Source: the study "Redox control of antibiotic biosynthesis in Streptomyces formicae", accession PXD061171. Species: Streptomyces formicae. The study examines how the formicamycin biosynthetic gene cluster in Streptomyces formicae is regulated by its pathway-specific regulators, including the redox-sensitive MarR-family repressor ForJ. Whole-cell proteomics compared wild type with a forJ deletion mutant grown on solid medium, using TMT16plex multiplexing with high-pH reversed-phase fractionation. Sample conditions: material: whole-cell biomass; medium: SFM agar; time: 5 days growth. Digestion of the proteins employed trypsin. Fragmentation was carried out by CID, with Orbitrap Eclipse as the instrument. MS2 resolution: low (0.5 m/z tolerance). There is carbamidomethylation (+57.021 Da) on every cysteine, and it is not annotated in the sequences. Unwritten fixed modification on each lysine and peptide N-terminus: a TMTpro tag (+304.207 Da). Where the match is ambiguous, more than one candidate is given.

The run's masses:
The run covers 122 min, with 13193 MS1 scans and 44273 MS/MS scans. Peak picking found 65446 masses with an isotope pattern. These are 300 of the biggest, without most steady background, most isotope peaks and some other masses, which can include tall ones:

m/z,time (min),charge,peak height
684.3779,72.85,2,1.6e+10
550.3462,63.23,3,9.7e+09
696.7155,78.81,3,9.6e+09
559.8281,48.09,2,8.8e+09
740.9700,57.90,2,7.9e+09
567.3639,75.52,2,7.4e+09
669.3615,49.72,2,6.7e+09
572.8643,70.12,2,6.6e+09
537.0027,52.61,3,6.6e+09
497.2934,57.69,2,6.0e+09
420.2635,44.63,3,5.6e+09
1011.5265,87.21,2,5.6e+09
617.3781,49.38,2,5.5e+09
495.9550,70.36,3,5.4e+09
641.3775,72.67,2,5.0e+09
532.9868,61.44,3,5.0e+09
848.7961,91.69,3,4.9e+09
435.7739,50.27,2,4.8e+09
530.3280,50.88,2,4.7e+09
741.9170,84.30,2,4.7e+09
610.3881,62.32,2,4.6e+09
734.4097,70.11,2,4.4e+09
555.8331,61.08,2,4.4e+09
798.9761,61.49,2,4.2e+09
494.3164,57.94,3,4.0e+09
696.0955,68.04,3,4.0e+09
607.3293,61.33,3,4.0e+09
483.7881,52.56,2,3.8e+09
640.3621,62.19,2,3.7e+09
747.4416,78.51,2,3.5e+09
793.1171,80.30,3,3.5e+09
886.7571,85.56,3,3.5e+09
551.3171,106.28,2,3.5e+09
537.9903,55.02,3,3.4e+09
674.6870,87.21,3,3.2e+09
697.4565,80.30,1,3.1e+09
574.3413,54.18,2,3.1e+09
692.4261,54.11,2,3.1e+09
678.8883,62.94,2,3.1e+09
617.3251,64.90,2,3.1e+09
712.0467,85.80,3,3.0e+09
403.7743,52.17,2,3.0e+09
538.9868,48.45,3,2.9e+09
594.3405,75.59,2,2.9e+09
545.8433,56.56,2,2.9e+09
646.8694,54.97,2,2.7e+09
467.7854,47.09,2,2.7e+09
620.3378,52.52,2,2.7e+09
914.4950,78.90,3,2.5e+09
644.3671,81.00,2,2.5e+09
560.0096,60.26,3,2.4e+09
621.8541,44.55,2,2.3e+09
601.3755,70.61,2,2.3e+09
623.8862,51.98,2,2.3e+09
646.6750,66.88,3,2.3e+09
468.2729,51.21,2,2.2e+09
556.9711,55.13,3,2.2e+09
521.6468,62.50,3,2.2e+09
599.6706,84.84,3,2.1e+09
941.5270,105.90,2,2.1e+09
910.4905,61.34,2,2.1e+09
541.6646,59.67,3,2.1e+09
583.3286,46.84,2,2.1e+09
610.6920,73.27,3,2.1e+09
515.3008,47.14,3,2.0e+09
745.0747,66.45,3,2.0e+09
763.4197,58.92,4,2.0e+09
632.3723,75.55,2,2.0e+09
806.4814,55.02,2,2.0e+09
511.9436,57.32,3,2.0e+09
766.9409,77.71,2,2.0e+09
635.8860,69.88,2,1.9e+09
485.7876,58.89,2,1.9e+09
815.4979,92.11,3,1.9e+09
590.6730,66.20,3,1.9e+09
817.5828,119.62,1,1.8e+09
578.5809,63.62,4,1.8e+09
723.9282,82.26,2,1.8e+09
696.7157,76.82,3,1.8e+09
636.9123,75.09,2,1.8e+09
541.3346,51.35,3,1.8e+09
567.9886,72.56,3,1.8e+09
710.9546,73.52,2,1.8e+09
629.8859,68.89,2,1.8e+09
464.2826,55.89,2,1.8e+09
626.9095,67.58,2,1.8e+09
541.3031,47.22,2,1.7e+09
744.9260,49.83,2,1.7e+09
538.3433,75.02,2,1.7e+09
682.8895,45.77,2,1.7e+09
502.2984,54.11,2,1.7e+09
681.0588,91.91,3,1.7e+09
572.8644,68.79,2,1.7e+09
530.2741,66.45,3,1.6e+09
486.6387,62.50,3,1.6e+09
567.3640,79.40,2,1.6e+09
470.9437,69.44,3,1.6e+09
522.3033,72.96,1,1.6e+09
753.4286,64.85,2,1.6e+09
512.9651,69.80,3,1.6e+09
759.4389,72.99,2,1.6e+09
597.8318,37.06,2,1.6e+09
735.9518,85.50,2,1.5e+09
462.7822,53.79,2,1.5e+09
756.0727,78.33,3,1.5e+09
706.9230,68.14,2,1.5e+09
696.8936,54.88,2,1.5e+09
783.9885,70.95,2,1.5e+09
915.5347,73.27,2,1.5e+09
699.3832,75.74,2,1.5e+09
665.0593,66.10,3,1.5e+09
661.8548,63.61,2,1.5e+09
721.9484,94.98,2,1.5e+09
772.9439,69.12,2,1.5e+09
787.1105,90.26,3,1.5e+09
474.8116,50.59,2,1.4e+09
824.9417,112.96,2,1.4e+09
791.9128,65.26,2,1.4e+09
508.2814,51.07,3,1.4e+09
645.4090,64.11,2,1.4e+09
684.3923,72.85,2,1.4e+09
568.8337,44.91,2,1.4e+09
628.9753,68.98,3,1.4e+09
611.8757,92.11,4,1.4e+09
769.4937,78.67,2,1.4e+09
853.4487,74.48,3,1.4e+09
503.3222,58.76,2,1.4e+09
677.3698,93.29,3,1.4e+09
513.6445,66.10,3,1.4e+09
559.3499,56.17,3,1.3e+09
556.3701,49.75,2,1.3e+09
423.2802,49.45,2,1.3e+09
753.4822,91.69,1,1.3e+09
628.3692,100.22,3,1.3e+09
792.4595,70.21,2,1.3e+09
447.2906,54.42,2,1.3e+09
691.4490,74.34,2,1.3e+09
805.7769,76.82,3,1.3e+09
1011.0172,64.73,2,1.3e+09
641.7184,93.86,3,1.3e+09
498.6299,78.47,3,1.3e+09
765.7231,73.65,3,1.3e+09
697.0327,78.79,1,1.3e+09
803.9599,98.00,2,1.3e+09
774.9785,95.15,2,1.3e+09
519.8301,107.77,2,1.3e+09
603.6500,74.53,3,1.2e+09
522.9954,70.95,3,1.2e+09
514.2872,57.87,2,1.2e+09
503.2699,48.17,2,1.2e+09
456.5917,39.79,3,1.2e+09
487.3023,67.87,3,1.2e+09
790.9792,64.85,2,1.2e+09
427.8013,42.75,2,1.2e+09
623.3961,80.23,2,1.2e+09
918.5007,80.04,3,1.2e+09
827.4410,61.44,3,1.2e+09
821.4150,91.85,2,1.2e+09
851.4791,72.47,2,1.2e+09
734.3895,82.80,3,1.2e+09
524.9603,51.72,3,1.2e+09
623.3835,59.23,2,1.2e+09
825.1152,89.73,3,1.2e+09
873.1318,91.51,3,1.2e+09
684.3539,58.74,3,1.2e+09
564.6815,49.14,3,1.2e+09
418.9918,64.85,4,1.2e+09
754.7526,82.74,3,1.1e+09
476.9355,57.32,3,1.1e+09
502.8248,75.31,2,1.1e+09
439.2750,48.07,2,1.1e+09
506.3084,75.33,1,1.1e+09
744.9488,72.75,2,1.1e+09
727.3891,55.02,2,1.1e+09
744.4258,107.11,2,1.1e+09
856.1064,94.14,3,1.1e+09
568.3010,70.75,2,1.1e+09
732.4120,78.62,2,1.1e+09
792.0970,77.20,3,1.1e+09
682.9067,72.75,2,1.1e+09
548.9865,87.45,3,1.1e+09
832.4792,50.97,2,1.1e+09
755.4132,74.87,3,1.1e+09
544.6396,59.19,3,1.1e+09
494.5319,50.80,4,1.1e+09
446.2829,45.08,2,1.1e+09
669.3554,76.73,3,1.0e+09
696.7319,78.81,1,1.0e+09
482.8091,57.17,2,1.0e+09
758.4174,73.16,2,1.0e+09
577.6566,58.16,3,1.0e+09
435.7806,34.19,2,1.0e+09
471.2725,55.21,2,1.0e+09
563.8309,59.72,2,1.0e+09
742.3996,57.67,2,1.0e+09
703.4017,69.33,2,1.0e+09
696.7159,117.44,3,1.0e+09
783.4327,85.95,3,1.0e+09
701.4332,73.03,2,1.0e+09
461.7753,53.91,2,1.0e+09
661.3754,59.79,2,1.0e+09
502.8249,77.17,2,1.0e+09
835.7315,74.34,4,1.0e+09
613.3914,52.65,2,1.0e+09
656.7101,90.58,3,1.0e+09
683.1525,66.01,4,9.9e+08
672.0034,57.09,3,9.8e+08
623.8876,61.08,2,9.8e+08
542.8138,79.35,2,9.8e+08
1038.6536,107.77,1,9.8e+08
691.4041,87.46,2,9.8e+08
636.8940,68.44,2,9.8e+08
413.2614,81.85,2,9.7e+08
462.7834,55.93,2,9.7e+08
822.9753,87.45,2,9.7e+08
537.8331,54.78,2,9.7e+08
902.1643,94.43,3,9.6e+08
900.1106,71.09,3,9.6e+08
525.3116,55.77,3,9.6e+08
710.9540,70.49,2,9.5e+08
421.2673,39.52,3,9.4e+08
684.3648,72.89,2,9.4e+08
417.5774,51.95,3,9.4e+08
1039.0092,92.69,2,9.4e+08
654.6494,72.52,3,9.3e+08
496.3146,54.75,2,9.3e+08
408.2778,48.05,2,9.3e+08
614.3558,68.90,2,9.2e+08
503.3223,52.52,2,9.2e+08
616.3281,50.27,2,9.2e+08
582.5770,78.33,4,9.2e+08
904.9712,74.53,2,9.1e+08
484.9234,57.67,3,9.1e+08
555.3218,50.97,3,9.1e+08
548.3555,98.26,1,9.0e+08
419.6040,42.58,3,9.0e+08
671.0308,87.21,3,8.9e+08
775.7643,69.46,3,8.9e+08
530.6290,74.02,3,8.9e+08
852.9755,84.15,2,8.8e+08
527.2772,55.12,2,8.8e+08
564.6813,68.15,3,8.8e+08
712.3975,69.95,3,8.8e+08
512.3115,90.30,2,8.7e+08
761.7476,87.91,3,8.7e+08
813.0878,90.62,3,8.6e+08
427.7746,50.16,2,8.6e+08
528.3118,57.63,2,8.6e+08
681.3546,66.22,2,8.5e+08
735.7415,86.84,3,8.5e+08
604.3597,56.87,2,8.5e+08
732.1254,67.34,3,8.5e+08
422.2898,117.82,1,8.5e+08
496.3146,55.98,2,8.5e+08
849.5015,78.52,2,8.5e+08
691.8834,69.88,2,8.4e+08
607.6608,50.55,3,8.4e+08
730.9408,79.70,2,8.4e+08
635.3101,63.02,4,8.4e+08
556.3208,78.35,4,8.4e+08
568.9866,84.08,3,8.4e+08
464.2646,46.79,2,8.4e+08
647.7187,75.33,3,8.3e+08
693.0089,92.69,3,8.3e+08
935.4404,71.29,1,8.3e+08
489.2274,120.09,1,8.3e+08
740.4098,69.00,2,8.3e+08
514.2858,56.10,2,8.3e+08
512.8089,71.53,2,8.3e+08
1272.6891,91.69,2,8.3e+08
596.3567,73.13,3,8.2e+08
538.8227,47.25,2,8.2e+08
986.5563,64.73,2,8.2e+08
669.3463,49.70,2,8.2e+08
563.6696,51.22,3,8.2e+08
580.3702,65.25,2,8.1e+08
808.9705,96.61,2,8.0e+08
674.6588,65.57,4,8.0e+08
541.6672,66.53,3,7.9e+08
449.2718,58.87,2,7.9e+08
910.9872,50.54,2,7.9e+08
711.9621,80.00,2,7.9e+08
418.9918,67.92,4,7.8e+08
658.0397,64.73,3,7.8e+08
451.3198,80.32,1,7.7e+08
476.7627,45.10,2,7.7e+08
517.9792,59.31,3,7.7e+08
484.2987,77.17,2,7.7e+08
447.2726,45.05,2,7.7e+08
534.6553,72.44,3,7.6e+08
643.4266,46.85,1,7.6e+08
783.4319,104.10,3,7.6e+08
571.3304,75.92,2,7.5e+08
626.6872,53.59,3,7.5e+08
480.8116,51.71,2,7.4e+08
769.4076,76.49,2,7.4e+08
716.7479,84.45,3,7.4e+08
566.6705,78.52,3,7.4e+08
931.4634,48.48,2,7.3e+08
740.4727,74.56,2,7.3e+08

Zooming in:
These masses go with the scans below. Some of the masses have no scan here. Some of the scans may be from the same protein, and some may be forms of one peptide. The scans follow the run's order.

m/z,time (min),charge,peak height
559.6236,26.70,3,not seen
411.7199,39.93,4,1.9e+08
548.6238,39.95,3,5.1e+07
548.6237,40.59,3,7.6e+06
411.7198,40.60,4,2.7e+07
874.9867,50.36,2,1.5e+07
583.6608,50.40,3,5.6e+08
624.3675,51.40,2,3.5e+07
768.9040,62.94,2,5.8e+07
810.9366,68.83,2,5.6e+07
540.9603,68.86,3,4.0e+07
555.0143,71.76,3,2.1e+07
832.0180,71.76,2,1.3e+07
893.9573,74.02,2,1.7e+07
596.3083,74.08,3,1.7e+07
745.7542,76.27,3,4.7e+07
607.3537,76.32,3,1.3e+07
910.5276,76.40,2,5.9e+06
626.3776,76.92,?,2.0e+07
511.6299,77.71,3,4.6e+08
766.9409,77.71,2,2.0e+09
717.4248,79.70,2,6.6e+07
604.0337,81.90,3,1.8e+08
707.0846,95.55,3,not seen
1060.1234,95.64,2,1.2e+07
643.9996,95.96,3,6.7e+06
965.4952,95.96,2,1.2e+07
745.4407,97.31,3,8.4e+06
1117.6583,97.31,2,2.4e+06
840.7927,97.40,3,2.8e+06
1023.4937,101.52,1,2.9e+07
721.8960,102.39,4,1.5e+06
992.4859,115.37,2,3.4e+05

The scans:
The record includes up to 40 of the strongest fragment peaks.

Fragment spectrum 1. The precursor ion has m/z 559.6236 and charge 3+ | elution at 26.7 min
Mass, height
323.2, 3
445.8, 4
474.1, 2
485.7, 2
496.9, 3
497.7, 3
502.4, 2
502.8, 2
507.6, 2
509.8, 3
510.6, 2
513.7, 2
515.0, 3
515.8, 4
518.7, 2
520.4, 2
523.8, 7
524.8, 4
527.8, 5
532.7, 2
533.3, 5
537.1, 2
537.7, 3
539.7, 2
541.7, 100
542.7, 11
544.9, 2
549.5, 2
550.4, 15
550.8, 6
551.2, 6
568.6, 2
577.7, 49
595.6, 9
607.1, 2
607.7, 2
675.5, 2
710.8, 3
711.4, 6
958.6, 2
Suggested sequence: unassigned

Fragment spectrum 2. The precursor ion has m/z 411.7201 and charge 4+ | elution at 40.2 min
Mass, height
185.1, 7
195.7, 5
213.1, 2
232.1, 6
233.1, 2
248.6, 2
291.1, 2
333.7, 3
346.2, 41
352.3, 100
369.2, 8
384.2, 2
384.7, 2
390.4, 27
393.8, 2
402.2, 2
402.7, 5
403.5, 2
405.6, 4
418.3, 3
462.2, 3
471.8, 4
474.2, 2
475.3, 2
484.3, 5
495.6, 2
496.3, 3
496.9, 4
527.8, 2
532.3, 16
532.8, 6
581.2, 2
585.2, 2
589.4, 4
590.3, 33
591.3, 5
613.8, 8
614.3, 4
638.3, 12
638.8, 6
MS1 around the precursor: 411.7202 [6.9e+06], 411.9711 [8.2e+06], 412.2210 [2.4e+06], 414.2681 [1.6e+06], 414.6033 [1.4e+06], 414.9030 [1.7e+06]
Suggested sequence: IGN(+0.98)GRPYPDHGR (98%)
From: Type II toxin-antitoxin system VapB family antitoxin (J4032_35685, A0ABY3WTW7)
Identified fragments: 232.1 -> y2; 369.2 -> y3; 185.1 -> y3²⁺; 484.3 -> y4; 291.1 -> y5²⁺; 527.8 -> y9²⁺; 352.3 -> y9³⁺; 613.8 -> y11²⁺; 418.3 -> b1; 590.3 -> b3; 532.3 -> b7²⁺; 638.3 -> b9²⁺; 390.4 -> a1; 591.3 -> b3+i

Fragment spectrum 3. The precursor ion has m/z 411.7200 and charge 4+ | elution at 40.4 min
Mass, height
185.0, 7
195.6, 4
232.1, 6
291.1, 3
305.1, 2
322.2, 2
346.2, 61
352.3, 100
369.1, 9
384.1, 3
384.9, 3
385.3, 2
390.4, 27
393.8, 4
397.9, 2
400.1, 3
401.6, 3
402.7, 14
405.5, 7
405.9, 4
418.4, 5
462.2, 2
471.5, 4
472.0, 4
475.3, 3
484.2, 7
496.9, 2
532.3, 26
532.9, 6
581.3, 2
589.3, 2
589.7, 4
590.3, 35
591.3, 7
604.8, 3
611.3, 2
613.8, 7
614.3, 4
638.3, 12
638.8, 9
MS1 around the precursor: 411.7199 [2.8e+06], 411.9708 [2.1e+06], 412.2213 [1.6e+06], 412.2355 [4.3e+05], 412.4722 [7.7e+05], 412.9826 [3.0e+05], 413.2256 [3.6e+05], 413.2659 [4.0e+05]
Same precursor as scan 2 and at about the same time. The peaks in common include scan 2's b3, b7²⁺, b9²⁺, y2, y3, y4, y9³⁺ and y11²⁺.
Suggested sequence: IGN(+0.98)GRPYPDHGR (95%)
From: Type II toxin-antitoxin system VapB family antitoxin (J4032_35685, A0ABY3WTW7)
Identified fragments: 232.1 -> y2; 369.1 -> y3; 484.2 -> y4; 581.3 -> y5; 352.3 -> y9³⁺; 613.8 -> y11²⁺; 418.4 -> b1; 475.3 -> b2; 590.3 -> b3; 402.7 -> b5²⁺; 532.3 -> b7²⁺; 638.3 -> b9²⁺; 390.4 -> a1 or y10³⁺; 591.3 -> b3+i

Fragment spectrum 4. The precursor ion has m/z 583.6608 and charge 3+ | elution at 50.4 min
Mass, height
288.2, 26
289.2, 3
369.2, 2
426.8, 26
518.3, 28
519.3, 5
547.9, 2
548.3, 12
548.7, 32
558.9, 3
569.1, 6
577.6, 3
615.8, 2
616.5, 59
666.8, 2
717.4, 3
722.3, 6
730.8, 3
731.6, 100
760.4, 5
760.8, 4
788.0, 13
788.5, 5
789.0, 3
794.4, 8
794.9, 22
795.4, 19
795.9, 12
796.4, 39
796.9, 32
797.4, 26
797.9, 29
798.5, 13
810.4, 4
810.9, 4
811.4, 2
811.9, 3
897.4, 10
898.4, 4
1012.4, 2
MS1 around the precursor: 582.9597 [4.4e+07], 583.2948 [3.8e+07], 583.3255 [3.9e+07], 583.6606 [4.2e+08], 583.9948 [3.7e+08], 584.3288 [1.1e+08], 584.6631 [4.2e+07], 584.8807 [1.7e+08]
Suggested sequence: KDTYDTELR (99%)
From: Uncharacterized protein (KY5_2764c, A0A291Q836)
Identified fragments: 288.2 -> y2; 518.3 -> y4; 796.4 -> y6; 897.4 -> y7; 1012.4 -> y8; 369.2 -> b1²⁺; 426.8 -> b2²⁺; 558.9 -> b4²⁺; 616.5 -> b5²⁺; 666.8 -> b6²⁺; 731.6 -> b7²⁺; 788.0 -> b8²⁺; 519.3 -> y4+i; 898.4 -> y7+i

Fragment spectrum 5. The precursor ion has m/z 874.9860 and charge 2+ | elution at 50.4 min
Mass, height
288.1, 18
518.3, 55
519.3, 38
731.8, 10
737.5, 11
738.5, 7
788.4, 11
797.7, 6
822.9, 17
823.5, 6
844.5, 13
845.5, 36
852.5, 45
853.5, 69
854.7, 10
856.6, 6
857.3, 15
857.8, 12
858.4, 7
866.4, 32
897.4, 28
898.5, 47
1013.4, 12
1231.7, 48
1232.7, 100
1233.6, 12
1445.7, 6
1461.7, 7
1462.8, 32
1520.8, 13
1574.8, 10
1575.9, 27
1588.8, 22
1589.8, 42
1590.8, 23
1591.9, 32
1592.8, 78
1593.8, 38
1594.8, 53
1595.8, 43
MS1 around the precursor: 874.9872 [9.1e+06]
The same neutral mass as scan 4, in a different charge state and at about the same time. Shared peaks include that scan's y2, y4 and y7.
Suggested sequence: KDTYDTELR (95%)
From: Uncharacterized protein (KY5_2764c, A0A291Q836)
Identified fragments: 288.1 -> y2; 518.3 -> y4; 897.4 -> y7; 737.5 -> b1; 852.5 -> b2; 1231.7 -> b5; 1461.7 -> b7; 1574.8 -> b8; 866.4 -> prec-H2O²⁺; 738.5 -> b1+i

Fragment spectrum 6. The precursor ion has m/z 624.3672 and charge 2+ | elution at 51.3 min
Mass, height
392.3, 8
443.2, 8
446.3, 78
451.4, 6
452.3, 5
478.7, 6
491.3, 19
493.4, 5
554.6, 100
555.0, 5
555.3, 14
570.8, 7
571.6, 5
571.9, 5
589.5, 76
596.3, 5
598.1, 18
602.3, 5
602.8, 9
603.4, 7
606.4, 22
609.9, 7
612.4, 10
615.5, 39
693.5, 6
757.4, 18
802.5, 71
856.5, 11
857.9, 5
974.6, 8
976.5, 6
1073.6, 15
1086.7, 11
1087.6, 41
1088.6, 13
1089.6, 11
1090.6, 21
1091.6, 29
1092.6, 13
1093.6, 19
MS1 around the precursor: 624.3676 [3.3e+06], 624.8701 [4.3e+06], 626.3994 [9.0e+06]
Suggested sequence: SVPVDTAVR (99%)
From: Nitrogen regulatory protein P-II (KY5_5768, A0A291QGZ7)
Identified fragments: 446.3 -> y4; 757.4 -> y7; 856.5 -> y8; 392.3 -> b1; 491.3 -> b2; 802.5 -> b5; 974.6 -> b7; 1073.6 -> b8; 615.5 -> prec-H2O²⁺

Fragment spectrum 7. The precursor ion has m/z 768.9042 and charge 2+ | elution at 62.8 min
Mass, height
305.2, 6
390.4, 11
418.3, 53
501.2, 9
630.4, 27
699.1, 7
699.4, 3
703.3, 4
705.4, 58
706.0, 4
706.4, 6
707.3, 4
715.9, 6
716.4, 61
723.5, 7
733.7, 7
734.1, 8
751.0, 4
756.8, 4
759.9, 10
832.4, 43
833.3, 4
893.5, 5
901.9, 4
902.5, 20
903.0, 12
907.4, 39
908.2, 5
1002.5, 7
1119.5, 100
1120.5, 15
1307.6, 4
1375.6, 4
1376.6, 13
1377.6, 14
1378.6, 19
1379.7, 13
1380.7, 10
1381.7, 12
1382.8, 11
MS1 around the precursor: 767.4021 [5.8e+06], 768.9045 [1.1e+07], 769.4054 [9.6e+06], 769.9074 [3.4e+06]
Suggested sequence: LPDSDGITVCR (90%)
From: Two-component system response regulator (KY5_7549, A0A291QM11)
Identified fragments: 705.4 -> y6; 907.4 -> y8; 1119.5 -> y10; 418.3 -> b1; 630.4 -> b3; 832.4 -> b5; 1002.5 -> b7; 699.4 -> b4-H2O; 390.4 -> a1; 759.9 -> prec-H2O²⁺; 833.3 -> b5+i; 908.2 -> y8+i; 1120.5 -> y10+i

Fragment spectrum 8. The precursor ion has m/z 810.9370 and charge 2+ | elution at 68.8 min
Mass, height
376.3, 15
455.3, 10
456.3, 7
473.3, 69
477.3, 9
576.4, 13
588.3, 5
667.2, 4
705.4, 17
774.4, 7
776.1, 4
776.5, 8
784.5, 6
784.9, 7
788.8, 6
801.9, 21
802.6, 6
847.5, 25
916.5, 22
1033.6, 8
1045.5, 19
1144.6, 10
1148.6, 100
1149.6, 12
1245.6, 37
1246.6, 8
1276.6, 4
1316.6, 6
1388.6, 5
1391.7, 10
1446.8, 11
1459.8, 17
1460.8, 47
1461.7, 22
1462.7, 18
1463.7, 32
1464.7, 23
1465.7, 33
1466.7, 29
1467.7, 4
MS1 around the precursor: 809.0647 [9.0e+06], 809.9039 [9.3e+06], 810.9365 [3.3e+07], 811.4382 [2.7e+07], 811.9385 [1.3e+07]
Suggested sequence: ATVEAAWDQGIR (99%)
From: D-threo-aldose 1-dehydrogenase (KY5_0078, A0A291Q0S1)
Identified fragments: 473.3 -> y4; 588.3 -> y5; 774.4 -> y6; 916.5 -> y8; 1045.5 -> y9; 1144.6 -> y10; 1245.6 -> y11; 376.3 -> b1; 477.3 -> b2; 576.4 -> b3; 705.4 -> b4; 776.5 -> b5; 847.5 -> b6; 1033.6 -> b7; 1148.6 -> b8; 1276.6 -> b9; 1446.8 -> b11; 455.3 -> y4-H2O; 1316.6 -> b10-NH3; 801.9 -> prec-H2O²⁺; 1149.6 -> b8+i; 1246.6 -> y11+i

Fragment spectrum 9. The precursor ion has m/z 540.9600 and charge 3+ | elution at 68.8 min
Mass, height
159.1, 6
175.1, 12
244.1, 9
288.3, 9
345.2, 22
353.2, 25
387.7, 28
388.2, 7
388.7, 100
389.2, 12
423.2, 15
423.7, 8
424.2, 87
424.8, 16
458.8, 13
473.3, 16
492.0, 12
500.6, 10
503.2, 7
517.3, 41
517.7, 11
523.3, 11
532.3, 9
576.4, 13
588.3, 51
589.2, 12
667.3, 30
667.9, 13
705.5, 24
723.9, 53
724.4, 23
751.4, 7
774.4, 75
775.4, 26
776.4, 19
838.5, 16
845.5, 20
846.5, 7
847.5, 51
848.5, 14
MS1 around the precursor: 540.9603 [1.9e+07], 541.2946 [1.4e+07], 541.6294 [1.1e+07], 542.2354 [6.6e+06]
The same neutral mass as scan 8, at another charge and at about the same time. Recurring here: scan 8's b3, b4, b6, y4, y5 and y6.
Suggested sequence: ATVEAAWDQGIR (99%)
From: D-threo-aldose 1-dehydrogenase (KY5_0078, A0A291Q0S1)
Identified fragments: 175.1 -> y1; 288.3 -> y2; 345.2 -> y3; 473.3 -> y4; 588.3 -> y5; 774.4 -> y6; 387.7 -> y6²⁺; 845.5 -> y7; 423.2 -> y7²⁺; 458.8 -> y8²⁺; 523.3 -> y9²⁺; 576.4 -> b3; 705.5 -> b4; 388.7 -> b5²⁺; 847.5 -> b6; 424.2 -> b6²⁺; 517.3 -> b7²⁺; 667.3 -> b10²⁺; 723.9 -> b11²⁺; 159.1 -> Imm-W; 589.2 -> y5+i; 775.4 -> y6+i; 846.5 -> y7+i; 848.5 -> b6+i

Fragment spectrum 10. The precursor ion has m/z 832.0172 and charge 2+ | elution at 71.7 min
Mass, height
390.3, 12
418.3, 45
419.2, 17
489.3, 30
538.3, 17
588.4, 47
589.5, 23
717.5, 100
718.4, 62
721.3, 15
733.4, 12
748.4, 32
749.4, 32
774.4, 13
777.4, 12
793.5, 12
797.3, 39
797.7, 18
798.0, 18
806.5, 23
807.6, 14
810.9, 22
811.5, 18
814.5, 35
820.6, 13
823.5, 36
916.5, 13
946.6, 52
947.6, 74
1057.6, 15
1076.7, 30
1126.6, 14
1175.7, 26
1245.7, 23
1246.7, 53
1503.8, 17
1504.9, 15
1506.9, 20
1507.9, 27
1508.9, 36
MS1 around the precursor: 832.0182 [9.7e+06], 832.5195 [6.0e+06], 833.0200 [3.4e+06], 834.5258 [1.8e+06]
Suggested sequence: IAVEPTPLSK (99%)
From: Large ribosomal subunit protein uL23 (rplW, A0A291QEF4)
Identified fragments: 538.3 -> y2; 748.4 -> y4; 946.6 -> y6; 1245.7 -> y9; 418.3 -> b1; 489.3 -> b2; 588.4 -> b3; 717.5 -> b4; 814.5 -> b5; 1057.6 -> y7-H2O; 390.3 -> a1; 823.5 -> prec-H2O²⁺; 419.2 -> b1+i; 589.5 -> b3+i

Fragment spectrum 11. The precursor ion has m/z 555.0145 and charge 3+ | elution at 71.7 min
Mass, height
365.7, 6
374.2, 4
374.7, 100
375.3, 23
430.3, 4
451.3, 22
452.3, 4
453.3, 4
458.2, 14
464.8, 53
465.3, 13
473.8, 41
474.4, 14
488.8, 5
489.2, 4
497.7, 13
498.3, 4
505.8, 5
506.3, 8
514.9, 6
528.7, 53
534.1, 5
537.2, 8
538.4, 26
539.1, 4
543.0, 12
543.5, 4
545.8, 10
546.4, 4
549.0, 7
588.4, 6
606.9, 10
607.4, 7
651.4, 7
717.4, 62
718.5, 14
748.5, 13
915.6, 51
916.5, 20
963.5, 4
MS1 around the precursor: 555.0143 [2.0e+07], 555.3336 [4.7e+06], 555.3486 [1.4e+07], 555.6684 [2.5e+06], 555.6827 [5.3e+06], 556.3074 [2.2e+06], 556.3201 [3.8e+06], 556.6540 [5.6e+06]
The same neutral mass as scan 10, in a different charge state and at about the same time. The peaks in common include that scan's b2, b3, b4, y2 and y4.
Suggested sequence: IAVEPTPLSK (99%)
From: Large ribosomal subunit protein uL23 (rplW, A0A291QEF4)
Identified fragments: 451.3 -> y1; 538.4 -> y2; 651.4 -> y3; 748.5 -> y4; 374.7 -> y4²⁺; 473.8 -> y6²⁺; 489.2 -> b2; 588.4 -> b3; 717.4 -> b4; 915.6 -> b6; 458.2 -> b6²⁺; 606.9 -> b9²⁺; 464.8 -> y6-H2O²⁺; 497.7 -> b7-H2O²⁺; 452.3 -> y1+i; 718.5 -> b4+i; 916.5 -> b6+i

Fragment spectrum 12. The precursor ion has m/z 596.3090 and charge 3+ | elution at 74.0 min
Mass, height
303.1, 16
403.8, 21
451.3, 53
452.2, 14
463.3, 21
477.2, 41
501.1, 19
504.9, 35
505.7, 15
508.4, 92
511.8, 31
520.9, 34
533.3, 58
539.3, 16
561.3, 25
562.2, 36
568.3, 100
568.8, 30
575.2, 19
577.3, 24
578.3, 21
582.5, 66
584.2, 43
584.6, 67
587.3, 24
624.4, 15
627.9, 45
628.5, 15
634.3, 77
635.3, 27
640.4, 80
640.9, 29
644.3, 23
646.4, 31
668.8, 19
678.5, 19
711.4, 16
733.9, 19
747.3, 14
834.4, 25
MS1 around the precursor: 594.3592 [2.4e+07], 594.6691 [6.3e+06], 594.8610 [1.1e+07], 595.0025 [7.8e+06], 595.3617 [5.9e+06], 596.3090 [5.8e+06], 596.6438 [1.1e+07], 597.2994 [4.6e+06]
Suggested sequence: GYVSLESLTDDQR (99%)
From: Putative integral membrane protein (KY5_3827, A0A291QBL3)
Identified fragments: 303.1 -> y2; 533.3 -> y4; 634.3 -> y5; 747.3 -> y6; 834.4 -> y7; 582.5 -> y10²⁺; 624.4 -> b3; 711.4 -> b4; 477.2 -> b6²⁺; 520.9 -> b7²⁺; 577.3 -> b8²⁺; 627.9 -> b9²⁺; 511.8 -> b7-H2O²⁺; 568.3 -> b8-H2O²⁺; 733.9 -> b11-H2O²⁺; 635.3 -> y5+i

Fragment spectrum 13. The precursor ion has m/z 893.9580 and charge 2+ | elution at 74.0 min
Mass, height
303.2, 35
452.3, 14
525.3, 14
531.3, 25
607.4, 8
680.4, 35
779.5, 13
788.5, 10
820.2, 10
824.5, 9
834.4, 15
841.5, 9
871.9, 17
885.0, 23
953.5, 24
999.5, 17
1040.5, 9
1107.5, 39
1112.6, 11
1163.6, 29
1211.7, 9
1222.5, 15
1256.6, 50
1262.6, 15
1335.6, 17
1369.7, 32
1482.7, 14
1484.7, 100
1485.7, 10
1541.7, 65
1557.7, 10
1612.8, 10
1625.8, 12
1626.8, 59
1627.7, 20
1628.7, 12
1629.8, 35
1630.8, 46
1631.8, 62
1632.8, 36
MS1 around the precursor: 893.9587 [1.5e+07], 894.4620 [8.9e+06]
Suggested sequence: GYVSLESLTDDQR (99%)
From: Putative integral membrane protein (KY5_3827, A0A291QBL3)
Identified fragments: 303.2 -> y2; 834.4 -> y7; 1163.6 -> y10; 1262.6 -> y11; 525.3 -> b2; 824.5 -> b5; 953.5 -> b6; 1040.5 -> b7; 1369.7 -> b10; 1484.7 -> b11; 1612.8 -> b12; 885.0 -> prec-H2O²⁺; 1485.7 -> b11+i

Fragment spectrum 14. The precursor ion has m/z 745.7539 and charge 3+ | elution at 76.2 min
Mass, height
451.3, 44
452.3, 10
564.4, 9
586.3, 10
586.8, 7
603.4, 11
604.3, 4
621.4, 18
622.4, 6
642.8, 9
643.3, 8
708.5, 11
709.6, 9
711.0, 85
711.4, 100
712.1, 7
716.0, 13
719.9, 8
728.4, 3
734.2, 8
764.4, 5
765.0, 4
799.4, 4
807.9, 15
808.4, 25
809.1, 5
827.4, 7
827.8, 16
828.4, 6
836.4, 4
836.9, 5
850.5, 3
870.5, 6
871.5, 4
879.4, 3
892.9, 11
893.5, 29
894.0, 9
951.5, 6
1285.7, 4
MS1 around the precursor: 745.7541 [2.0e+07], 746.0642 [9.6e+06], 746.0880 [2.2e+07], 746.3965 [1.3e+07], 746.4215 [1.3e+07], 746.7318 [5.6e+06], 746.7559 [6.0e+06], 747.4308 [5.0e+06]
Suggested sequence: GLQPAVDDAIDQSGIK (99%)
From: Zinc ABC transporter, periplasmic-binding protein ZnuA (KY5_2610, A0A291Q7W1)
Identified fragments: 451.3 -> y1; 564.4 -> y2; 621.4 -> y3; 708.5 -> y4; 951.5 -> y6; 870.5 -> b6; 642.8 -> b10²⁺; 764.4 -> b12²⁺; 892.9 -> b15²⁺; 827.4 -> b14-H2O²⁺; 586.3 -> b9²⁺ or b3-NH3; 603.4 -> b3 or y3-H2O; 807.9 -> b13²⁺ or y13-H2O²⁺; 452.3 -> y1+i; 622.4 -> y3+i; 871.5 -> b6+i

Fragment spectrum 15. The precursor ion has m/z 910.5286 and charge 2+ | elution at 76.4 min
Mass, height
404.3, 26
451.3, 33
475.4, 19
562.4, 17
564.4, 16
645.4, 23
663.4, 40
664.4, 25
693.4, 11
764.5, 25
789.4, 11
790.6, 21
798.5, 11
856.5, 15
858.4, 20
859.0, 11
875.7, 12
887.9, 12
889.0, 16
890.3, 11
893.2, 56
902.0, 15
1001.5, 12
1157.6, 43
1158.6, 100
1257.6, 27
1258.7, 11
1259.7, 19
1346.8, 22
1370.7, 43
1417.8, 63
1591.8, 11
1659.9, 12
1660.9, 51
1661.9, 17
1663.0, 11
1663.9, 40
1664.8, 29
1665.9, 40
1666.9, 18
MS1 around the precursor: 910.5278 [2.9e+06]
Suggested sequence: VASTPGFYEIK (99%)
From: Uncharacterized protein (KY5_2764c, A0A291Q836)
Identified fragments: 451.3 -> y1; 564.4 -> y2; 693.4 -> y3; 856.5 -> y4; 1157.6 -> y7; 1258.7 -> y8; 404.3 -> b1; 475.4 -> b2; 562.4 -> b3; 663.4 -> b4; 645.4 -> b4-H2O; 789.4 -> a6

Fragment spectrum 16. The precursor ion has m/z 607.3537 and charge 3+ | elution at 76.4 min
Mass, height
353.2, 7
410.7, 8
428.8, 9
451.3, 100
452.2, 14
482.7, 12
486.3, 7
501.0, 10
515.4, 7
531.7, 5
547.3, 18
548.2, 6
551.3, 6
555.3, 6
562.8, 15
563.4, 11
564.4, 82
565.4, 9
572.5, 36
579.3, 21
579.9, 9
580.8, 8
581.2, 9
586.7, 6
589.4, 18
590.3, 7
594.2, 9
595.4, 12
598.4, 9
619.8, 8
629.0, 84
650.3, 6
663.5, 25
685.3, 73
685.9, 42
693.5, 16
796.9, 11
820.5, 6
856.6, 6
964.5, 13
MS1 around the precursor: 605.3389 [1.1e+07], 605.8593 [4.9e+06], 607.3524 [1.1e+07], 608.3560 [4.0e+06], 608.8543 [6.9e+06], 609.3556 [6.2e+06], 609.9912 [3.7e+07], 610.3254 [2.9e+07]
Same neutral mass as scan 15, at another charge and at about the same time. Shared peaks include scan 15's b4, y1, y2, y3 and y4.
Suggested sequence: VASTPGFYEIK (99%)
From: Uncharacterized protein (KY5_2764c, A0A291Q836)
Identified fragments: 451.3 -> y1; 564.4 -> y2; 693.5 -> y3; 856.6 -> y4; 428.8 -> y4²⁺; 579.3 -> y7²⁺; 663.5 -> b4; 964.5 -> b7; 482.7 -> b7²⁺; 629.0 -> b9²⁺; 685.3 -> b10²⁺; 547.3 -> y2-NH3; 555.3 -> b8-H2O²⁺; 619.8 -> b9-H2O²⁺; 452.2 -> y1+i; 548.2 -> y2-NH3+i; 565.4 -> y2+i

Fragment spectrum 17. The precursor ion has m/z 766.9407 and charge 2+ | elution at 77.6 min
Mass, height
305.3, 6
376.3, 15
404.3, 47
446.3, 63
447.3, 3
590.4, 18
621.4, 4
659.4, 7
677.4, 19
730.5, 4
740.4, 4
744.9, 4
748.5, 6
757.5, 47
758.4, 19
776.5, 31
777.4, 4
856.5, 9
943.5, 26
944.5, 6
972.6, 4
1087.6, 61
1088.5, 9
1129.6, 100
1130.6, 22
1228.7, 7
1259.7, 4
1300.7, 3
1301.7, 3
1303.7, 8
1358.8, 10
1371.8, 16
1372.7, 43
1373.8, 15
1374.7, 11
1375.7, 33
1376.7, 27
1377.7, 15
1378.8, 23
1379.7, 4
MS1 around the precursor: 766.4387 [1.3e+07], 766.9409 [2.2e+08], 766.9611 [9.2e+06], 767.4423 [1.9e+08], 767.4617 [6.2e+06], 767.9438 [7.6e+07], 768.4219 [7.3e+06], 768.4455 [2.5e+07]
Relative to scan 6, the neutral mass is about 285.15 Da heavier. The peaks in common include that scan's y4, y7 and y8. Moved by the same mass: that scan's b1 to 677.4 (b3 here), b2 to 776.5 (b4 here), b5 to 1087.6 (b7 here), b7 to 1259.7 (b9 here), b8 to 1358.8 (b10 here).
Suggested sequence: VWSVPVDTAVR (99%)
From: Nitrogen regulatory protein P-II (KY5_5768, A0A291QGZ7)
Identified fragments: 446.3 -> y4; 757.5 -> y7; 856.5 -> y8; 943.5 -> y9; 1129.6 -> y10; 404.3 -> b1; 590.4 -> b2; 677.4 -> b3; 776.5 -> b4; 972.6 -> b6; 1087.6 -> b7; 1259.7 -> b9; 1358.8 -> b10; 740.4 -> y7-NH3; 659.4 -> b3-H2O; 376.3 -> a1; 748.5 -> a4; 447.3 -> y4+i; 777.4 -> b4+i; 944.5 -> y9+i; 1088.5 -> b7+i; 1130.6 -> y10+i

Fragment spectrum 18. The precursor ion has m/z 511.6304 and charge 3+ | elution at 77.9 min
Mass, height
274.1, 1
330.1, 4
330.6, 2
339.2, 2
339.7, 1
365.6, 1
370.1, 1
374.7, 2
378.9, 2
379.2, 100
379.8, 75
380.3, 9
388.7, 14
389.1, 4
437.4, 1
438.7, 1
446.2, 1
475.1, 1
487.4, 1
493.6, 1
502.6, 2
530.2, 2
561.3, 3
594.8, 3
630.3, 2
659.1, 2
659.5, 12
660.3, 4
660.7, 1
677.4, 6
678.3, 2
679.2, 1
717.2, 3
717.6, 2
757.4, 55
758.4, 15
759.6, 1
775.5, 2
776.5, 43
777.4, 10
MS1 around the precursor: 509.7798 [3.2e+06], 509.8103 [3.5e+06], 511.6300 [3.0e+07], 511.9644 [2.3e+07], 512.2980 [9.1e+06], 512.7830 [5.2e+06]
The same neutral mass as scan 17, at another charge and at about the same time. The peaks in common include scan 17's b3, b4 and y7.
Suggested sequence: VWSVPVDTAVR (99%)
From: Nitrogen regulatory protein P-II (KY5_5768, A0A291QGZ7)
Identified fragments: 561.3 -> y5; 330.6 -> y6²⁺; 757.4 -> y7; 379.2 -> y7²⁺; 677.4 -> b3; 776.5 -> b4; 388.7 -> b4²⁺; 594.8 -> b8²⁺; 659.5 -> b3-H2O; 678.3 -> b3+i; 777.4 -> b4+i

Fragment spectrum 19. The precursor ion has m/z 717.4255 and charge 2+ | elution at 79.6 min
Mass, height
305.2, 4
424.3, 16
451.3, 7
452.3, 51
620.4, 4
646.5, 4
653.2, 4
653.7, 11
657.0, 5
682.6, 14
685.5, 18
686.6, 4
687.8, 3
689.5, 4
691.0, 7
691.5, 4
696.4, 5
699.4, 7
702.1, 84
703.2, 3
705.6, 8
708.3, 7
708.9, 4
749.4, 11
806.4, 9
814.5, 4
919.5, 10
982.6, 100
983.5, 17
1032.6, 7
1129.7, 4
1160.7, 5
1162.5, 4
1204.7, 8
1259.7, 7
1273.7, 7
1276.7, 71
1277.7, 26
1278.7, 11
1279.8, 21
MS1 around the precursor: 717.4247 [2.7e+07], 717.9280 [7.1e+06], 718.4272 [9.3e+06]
Suggested sequence: FPAEGIIQVR (99%)
From: Spore coat protein A (KY5_6301, A0A291QHW4)
Identified fragments: 685.5 -> y6; 814.5 -> y7; 982.6 -> y9; 452.3 -> b1; 620.4 -> b3; 749.4 -> b4; 806.4 -> b5; 919.5 -> b6; 1032.6 -> b7; 1160.7 -> b8; 1259.7 -> b9; 424.3 -> a1; 708.3 -> prec-H2O²⁺; 686.6 -> y6+i; 983.5 -> y9+i

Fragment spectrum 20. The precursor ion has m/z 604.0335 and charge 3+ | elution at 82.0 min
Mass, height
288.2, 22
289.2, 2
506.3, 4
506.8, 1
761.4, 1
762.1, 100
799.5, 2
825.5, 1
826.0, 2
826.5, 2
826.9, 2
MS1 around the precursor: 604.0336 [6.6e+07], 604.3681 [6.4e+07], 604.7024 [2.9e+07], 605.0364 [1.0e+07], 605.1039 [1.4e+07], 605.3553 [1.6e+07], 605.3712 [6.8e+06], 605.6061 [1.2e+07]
Suggested sequence: GPALRPDVALLDIR (60%)
From: Two-component system response regulator (KY5_7549, A0A291QM11), if the peptide is right
Identified fragments: 288.2 -> y2; 762.1 -> b12²⁺

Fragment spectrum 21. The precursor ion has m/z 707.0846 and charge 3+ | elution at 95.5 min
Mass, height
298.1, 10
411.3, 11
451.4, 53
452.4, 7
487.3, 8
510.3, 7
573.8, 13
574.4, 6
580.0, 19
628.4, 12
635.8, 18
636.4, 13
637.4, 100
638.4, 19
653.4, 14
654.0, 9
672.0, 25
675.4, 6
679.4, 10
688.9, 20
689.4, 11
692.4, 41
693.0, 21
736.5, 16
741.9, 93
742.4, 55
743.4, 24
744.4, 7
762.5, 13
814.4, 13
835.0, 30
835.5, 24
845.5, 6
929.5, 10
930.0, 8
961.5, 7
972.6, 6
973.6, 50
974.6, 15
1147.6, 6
Suggested sequence: AVADALGAPAELVWK (90%)
From: NH(3)-dependent NAD(+) synthetase (nadE, A0A291QJS4)
Identified fragments: 451.4 -> y1; 637.4 -> y2; 736.5 -> y3; 573.8 -> y7²⁺; 845.5 -> b6; 973.6 -> b8; 487.3 -> b8²⁺; 635.8 -> b11²⁺; 692.4 -> b12²⁺; 741.9 -> b13²⁺; 835.0 -> b14²⁺; 961.5 -> y5-NH3; 452.4 -> y1+i; 638.4 -> y2+i; 974.6 -> b8+i

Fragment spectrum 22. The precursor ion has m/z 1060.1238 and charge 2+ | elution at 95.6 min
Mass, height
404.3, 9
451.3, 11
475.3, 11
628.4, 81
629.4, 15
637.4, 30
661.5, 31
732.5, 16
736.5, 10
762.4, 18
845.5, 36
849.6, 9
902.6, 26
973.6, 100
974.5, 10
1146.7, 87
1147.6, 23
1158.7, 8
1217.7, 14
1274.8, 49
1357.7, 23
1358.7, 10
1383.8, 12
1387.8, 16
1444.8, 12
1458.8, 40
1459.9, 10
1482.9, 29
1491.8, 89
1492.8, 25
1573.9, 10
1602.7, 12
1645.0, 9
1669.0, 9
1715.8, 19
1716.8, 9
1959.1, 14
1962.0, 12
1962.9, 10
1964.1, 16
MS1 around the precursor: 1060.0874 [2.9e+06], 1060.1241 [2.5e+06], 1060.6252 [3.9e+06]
Same neutral mass as scan 21, at another charge and at about the same time. Recurring here: that scan's b6, b8, y1, y2 and y3.
Suggested sequence: AVADALGAPAELVWK (98%)
From: NH(3)-dependent NAD(+) synthetase (nadE, A0A291QJS4)
Identified fragments: 451.3 -> y1; 637.4 -> y2; 736.5 -> y3; 849.6 -> y4; 1146.7 -> y7; 1217.7 -> y8; 1274.8 -> y9; 1387.8 -> y10; 1458.8 -> y11; 1573.9 -> y12; 1645.0 -> y13; 475.3 -> b2; 661.5 -> b4; 732.5 -> b5; 845.5 -> b6; 902.6 -> b7; 973.6 -> b8; 1383.8 -> b12; 1482.9 -> b13; 1669.0 -> b14; 974.5 -> b8+i; 1147.6 -> y7+i; 1459.9 -> y11+i

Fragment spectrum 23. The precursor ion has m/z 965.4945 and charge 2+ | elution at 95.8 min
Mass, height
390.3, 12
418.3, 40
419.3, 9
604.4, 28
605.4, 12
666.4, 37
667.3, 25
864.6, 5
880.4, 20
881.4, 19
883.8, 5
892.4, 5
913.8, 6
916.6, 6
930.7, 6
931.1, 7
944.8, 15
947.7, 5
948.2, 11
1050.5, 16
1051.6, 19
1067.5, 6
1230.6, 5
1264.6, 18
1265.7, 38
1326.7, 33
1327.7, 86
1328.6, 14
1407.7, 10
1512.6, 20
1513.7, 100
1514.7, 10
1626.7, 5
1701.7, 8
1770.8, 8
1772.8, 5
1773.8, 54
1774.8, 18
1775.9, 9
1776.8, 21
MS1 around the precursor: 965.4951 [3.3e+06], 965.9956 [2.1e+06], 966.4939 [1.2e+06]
Suggested sequence: IWPYADVDAAWYR (90%)
From: Spore coat protein A (KY5_6301, A0A291QHW4)
Identified fragments: 666.4 -> y5; 880.4 -> y7; 1326.7 -> y11; 1512.6 -> y12; 418.3 -> b1; 604.4 -> b2; 864.6 -> b4; 1050.5 -> b6; 1264.6 -> b8; 390.3 -> a1; 419.3 -> b1+i; 605.4 -> b2+i

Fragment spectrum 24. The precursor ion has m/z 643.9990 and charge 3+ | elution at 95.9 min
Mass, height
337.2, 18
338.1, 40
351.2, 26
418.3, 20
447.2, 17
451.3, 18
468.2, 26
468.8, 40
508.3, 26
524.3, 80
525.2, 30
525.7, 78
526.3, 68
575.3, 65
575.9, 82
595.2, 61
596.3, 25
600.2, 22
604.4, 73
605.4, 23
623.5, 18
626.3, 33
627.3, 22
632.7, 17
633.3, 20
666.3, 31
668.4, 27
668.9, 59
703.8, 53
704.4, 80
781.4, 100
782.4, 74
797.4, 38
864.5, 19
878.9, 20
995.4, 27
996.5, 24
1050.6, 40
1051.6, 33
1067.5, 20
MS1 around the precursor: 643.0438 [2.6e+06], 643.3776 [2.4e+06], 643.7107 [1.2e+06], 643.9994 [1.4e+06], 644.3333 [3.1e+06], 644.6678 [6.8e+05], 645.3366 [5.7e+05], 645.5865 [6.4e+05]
Same neutral mass as scan 23, in a different charge state and at about the same time. Recurring here: scan 23's b1, b2, b4, b6 and y5.
Suggested sequence: IWPYADVDAAWYR (99%)
From: Spore coat protein A (KY5_6301, A0A291QHW4)
Identified fragments: 338.1 -> y2; 524.3 -> y3; 595.2 -> y4; 666.3 -> y5; 781.4 -> y6; 995.4 -> y8; 418.3 -> b1; 604.4 -> b2; 351.2 -> b3²⁺; 864.5 -> b4; 468.2 -> b5²⁺; 1050.6 -> b6; 525.7 -> b6²⁺; 575.3 -> b7²⁺; 633.3 -> b8²⁺; 668.4 -> b9²⁺; 704.4 -> b10²⁺; 878.9 -> b12²⁺; 525.2 -> y3+i; 596.3 -> y4+i; 605.4 -> b2+i; 1051.6 -> b6+i

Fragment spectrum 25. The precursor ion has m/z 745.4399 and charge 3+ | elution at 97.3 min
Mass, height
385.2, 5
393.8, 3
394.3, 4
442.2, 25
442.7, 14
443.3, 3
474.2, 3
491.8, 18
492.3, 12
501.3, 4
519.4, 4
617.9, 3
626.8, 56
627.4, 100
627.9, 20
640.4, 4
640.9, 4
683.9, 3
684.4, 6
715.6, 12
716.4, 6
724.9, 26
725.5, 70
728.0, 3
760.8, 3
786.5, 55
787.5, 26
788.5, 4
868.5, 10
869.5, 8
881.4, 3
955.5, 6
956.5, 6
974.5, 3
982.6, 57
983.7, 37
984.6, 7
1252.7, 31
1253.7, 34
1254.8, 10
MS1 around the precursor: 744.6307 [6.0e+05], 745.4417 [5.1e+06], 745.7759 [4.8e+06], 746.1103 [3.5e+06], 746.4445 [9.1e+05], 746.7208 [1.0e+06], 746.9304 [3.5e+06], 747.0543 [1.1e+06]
Suggested sequence: LTPVAPVPEASPALLDALR (90%)
From: 4-diphosphocytidyl-2-C-methyl-D-erythritol kinase (ispE, A0A291QA46)
Identified fragments: 474.2 -> y4; 868.5 -> y8; 955.5 -> y9; 1252.7 -> y12; 626.8 -> y12²⁺; 724.9 -> y14²⁺; 519.4 -> b2; 715.6 -> b4; 786.5 -> b5; 393.8 -> b5²⁺; 442.2 -> b6²⁺; 982.6 -> b7; 491.8 -> b7²⁺; 640.9 -> b10²⁺; 684.4 -> b11²⁺; 974.5 -> b17²⁺; 617.9 -> y12-H2O²⁺; 501.3 -> b2-H2O; 716.4 -> b4+i; 787.5 -> b5+i; 983.7 -> b7+i

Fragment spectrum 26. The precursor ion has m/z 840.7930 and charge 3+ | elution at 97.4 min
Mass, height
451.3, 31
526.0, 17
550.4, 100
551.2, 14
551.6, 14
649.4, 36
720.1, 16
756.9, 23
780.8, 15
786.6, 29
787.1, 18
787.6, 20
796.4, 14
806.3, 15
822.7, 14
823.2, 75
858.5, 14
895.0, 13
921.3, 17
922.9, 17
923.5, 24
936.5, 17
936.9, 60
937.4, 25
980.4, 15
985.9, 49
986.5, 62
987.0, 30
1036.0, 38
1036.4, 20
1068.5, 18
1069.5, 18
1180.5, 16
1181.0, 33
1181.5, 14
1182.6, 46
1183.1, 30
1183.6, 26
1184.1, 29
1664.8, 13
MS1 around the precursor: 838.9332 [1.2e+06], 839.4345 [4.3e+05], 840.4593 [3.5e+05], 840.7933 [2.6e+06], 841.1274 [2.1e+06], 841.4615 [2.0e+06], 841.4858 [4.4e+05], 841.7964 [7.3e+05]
Suggested sequence: LAEDSTFYGDLFAHVVK (90%)
From: Type II toxin-antitoxin system VapB family antitoxin (J4032_35685, A0ABY3WTW7)
Identified fragments: 451.3 -> y1; 550.4 -> y2; 649.4 -> y3; 786.6 -> y4; 921.3 -> b6; 1068.5 -> b7; 936.9 -> b14²⁺; 986.5 -> b15²⁺; 1036.0 -> b16²⁺

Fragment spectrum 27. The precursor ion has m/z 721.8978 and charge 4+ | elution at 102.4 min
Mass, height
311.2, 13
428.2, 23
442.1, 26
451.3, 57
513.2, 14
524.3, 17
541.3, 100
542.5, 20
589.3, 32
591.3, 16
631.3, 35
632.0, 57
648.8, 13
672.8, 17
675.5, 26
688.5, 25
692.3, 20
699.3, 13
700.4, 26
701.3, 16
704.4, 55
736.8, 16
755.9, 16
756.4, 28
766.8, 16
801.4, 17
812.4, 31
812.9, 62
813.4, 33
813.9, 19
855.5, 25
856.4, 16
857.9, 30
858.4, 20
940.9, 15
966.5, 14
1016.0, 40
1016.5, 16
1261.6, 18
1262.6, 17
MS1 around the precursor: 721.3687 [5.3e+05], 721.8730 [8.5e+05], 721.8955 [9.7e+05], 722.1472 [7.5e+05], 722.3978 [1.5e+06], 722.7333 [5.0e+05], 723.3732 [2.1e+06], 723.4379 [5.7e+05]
Suggested sequence: EVAAWGGDVAHLLPPLVHEALTER (90%)
From: Phosphopantetheine adenylyltransferase (coaD, A0A291QGW8)
Identified fragments: 589.3 -> y5; 855.5 -> y7; 428.2 -> y7²⁺; 1261.6 -> y11; 813.4 -> y14²⁺; 675.5 -> b4; 699.3 -> b11²⁺; 755.9 -> b12²⁺; 812.4 -> b13²⁺; 966.5 -> b16²⁺; 1016.0 -> b17²⁺; 700.4 -> y6-H2O; 631.3 -> y11²⁺ or b10²⁺; 856.4 -> y7+i; 1262.6 -> y11+i

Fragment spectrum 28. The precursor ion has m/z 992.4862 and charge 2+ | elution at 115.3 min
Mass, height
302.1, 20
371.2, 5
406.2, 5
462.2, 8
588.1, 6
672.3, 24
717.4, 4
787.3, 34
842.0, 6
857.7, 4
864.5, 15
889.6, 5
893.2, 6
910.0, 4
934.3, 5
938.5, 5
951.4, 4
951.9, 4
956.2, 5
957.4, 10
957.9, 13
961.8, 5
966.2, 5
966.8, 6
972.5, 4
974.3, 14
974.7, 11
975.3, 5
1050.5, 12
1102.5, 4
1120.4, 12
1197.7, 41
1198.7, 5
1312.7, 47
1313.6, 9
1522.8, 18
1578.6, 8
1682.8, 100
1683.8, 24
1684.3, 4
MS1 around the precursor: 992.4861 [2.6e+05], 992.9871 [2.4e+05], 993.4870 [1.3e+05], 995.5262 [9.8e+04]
Suggested sequence: TPVDFWFDPLCPW (99%)
From: Uncharacterized protein (KY5_2764c, A0A291Q836)
Identified fragments: 302.1 -> y2; 462.2 -> y3; 672.3 -> y5; 787.3 -> y6; 934.3 -> y7; 1120.4 -> y8; 1578.6 -> y12; 406.2 -> b1; 717.4 -> b4; 864.5 -> b5; 1050.5 -> b6; 1197.7 -> b7; 1312.7 -> b8; 1522.8 -> b10; 1682.8 -> b11; 1102.5 -> y8-H2O; 1198.7 -> b7+i; 1313.6 -> b8+i; 1683.8 -> b11+i

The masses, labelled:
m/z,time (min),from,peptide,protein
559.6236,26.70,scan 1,unlabelled,-
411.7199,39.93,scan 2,IGN(+0.98)GRPYPDHGR,Type II toxin-antitoxin system VapB family antitoxin (A0ABY3WTW7)
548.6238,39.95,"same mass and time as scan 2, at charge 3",IGN(+0.98)GRPYPDHGR,Type II toxin-antitoxin system VapB family antitoxin (A0ABY3WTW7)
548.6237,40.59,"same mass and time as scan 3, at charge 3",IGN(+0.98)GRPYPDHGR,Type II toxin-antitoxin system VapB family antitoxin (A0ABY3WTW7)
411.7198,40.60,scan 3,IGN(+0.98)GRPYPDHGR,Type II toxin-antitoxin system VapB family antitoxin (A0ABY3WTW7)
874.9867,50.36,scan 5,KDTYDTELR,Uncharacterized protein (A0A291Q836)
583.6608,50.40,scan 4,KDTYDTELR,Uncharacterized protein (A0A291Q836)
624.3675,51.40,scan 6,SVPVDTAVR,Nitrogen regulatory protein P-II (A0A291QGZ7)
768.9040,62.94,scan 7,LPDSDGITVCR,Two-component system response regulator (A0A291QM11)
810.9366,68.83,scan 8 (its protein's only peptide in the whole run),ATVEAAWDQGIR,D-threo-aldose 1-dehydrogenase (A0A291Q0S1) (rests on one peptide)
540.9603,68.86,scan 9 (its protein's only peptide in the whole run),ATVEAAWDQGIR,D-threo-aldose 1-dehydrogenase (A0A291Q0S1) (rests on one peptide)
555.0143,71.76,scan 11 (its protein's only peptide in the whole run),IAVEPTPLSK,rplW (rests on one peptide)
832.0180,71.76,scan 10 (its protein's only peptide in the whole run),IAVEPTPLSK,rplW (rests on one peptide)
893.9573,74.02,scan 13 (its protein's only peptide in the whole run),GYVSLESLTDDQR,Putative integral membrane protein (A0A291QBL3) (rests on one peptide)
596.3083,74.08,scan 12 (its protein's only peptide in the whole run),GYVSLESLTDDQR,Putative integral membrane protein (A0A291QBL3) (rests on one peptide)
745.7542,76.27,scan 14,GLQPAVDDAIDQSGIK,"Zinc ABC transporter, periplasmic-binding protein ZnuA (A0A291Q7W1)"
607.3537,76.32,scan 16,VASTPGFYEIK,Uncharacterized protein (A0A291Q836)
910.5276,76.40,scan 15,VASTPGFYEIK,Uncharacterized protein (A0A291Q836)
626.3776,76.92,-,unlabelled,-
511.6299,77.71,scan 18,VWSVPVDTAVR,Nitrogen regulatory protein P-II (A0A291QGZ7)
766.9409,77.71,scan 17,VWSVPVDTAVR,Nitrogen regulatory protein P-II (A0A291QGZ7)
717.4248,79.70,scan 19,FPAEGIIQVR,Spore coat protein A (A0A291QHW4)
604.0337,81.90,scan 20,GPALRPDVALLDIR (uncertain),"Two-component system response regulator (A0A291QM11), if the peptide is right"
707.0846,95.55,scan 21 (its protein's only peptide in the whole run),AVADALGAPAELVWK,nadE (rests on one peptide)
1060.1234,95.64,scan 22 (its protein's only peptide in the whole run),AVADALGAPAELVWK,nadE (rests on one peptide)
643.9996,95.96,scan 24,IWPYADVDAAWYR,Spore coat protein A (A0A291QHW4)
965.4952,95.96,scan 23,IWPYADVDAAWYR,Spore coat protein A (A0A291QHW4)
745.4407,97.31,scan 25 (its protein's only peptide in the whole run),LTPVAPVPEASPALLDALR,ispE (rests on one peptide)
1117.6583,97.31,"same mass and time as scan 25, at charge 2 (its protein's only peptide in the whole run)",LTPVAPVPEASPALLDALR,ispE (rests on one peptide)
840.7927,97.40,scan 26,LAEDSTFYGDLFAHVVK,Type II toxin-antitoxin system VapB family antitoxin (A0ABY3WTW7)
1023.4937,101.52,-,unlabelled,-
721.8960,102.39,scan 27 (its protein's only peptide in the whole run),EVAAWGGDVAHLLPPLVHEALTER,coaD (rests on one peptide)
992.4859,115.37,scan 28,TPVDFWFDPLCPW,Uncharacterized protein (A0A291Q836)

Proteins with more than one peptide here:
- Scans 2, 3 and 26: 2 peptides of Type II toxin-antitoxin system VapB family antitoxin (J4032_35685, A0ABY3WTW7). These scans cover residues 6-17 and 49-65 of its 98 residues.
- Scans 4, 5, 15, 16 and 28: 3 peptides of Uncharacterized protein (KY5_2764c, A0A291Q836). These scans cover residues 8-20, 132-140 and 195-205 of its 215 residues.
- Scans 6, 17 and 18: 2 peptides of Nitrogen regulatory protein P-II (KY5_5768, A0A291QGZ7). These scans cover residues 91-101 of its 112 residues.
- Scans 19, 23 and 24: 2 peptides of Spore coat protein A (KY5_6301, A0A291QHW4). These scans cover residues 286-298 and 466-475 of its 637 residues.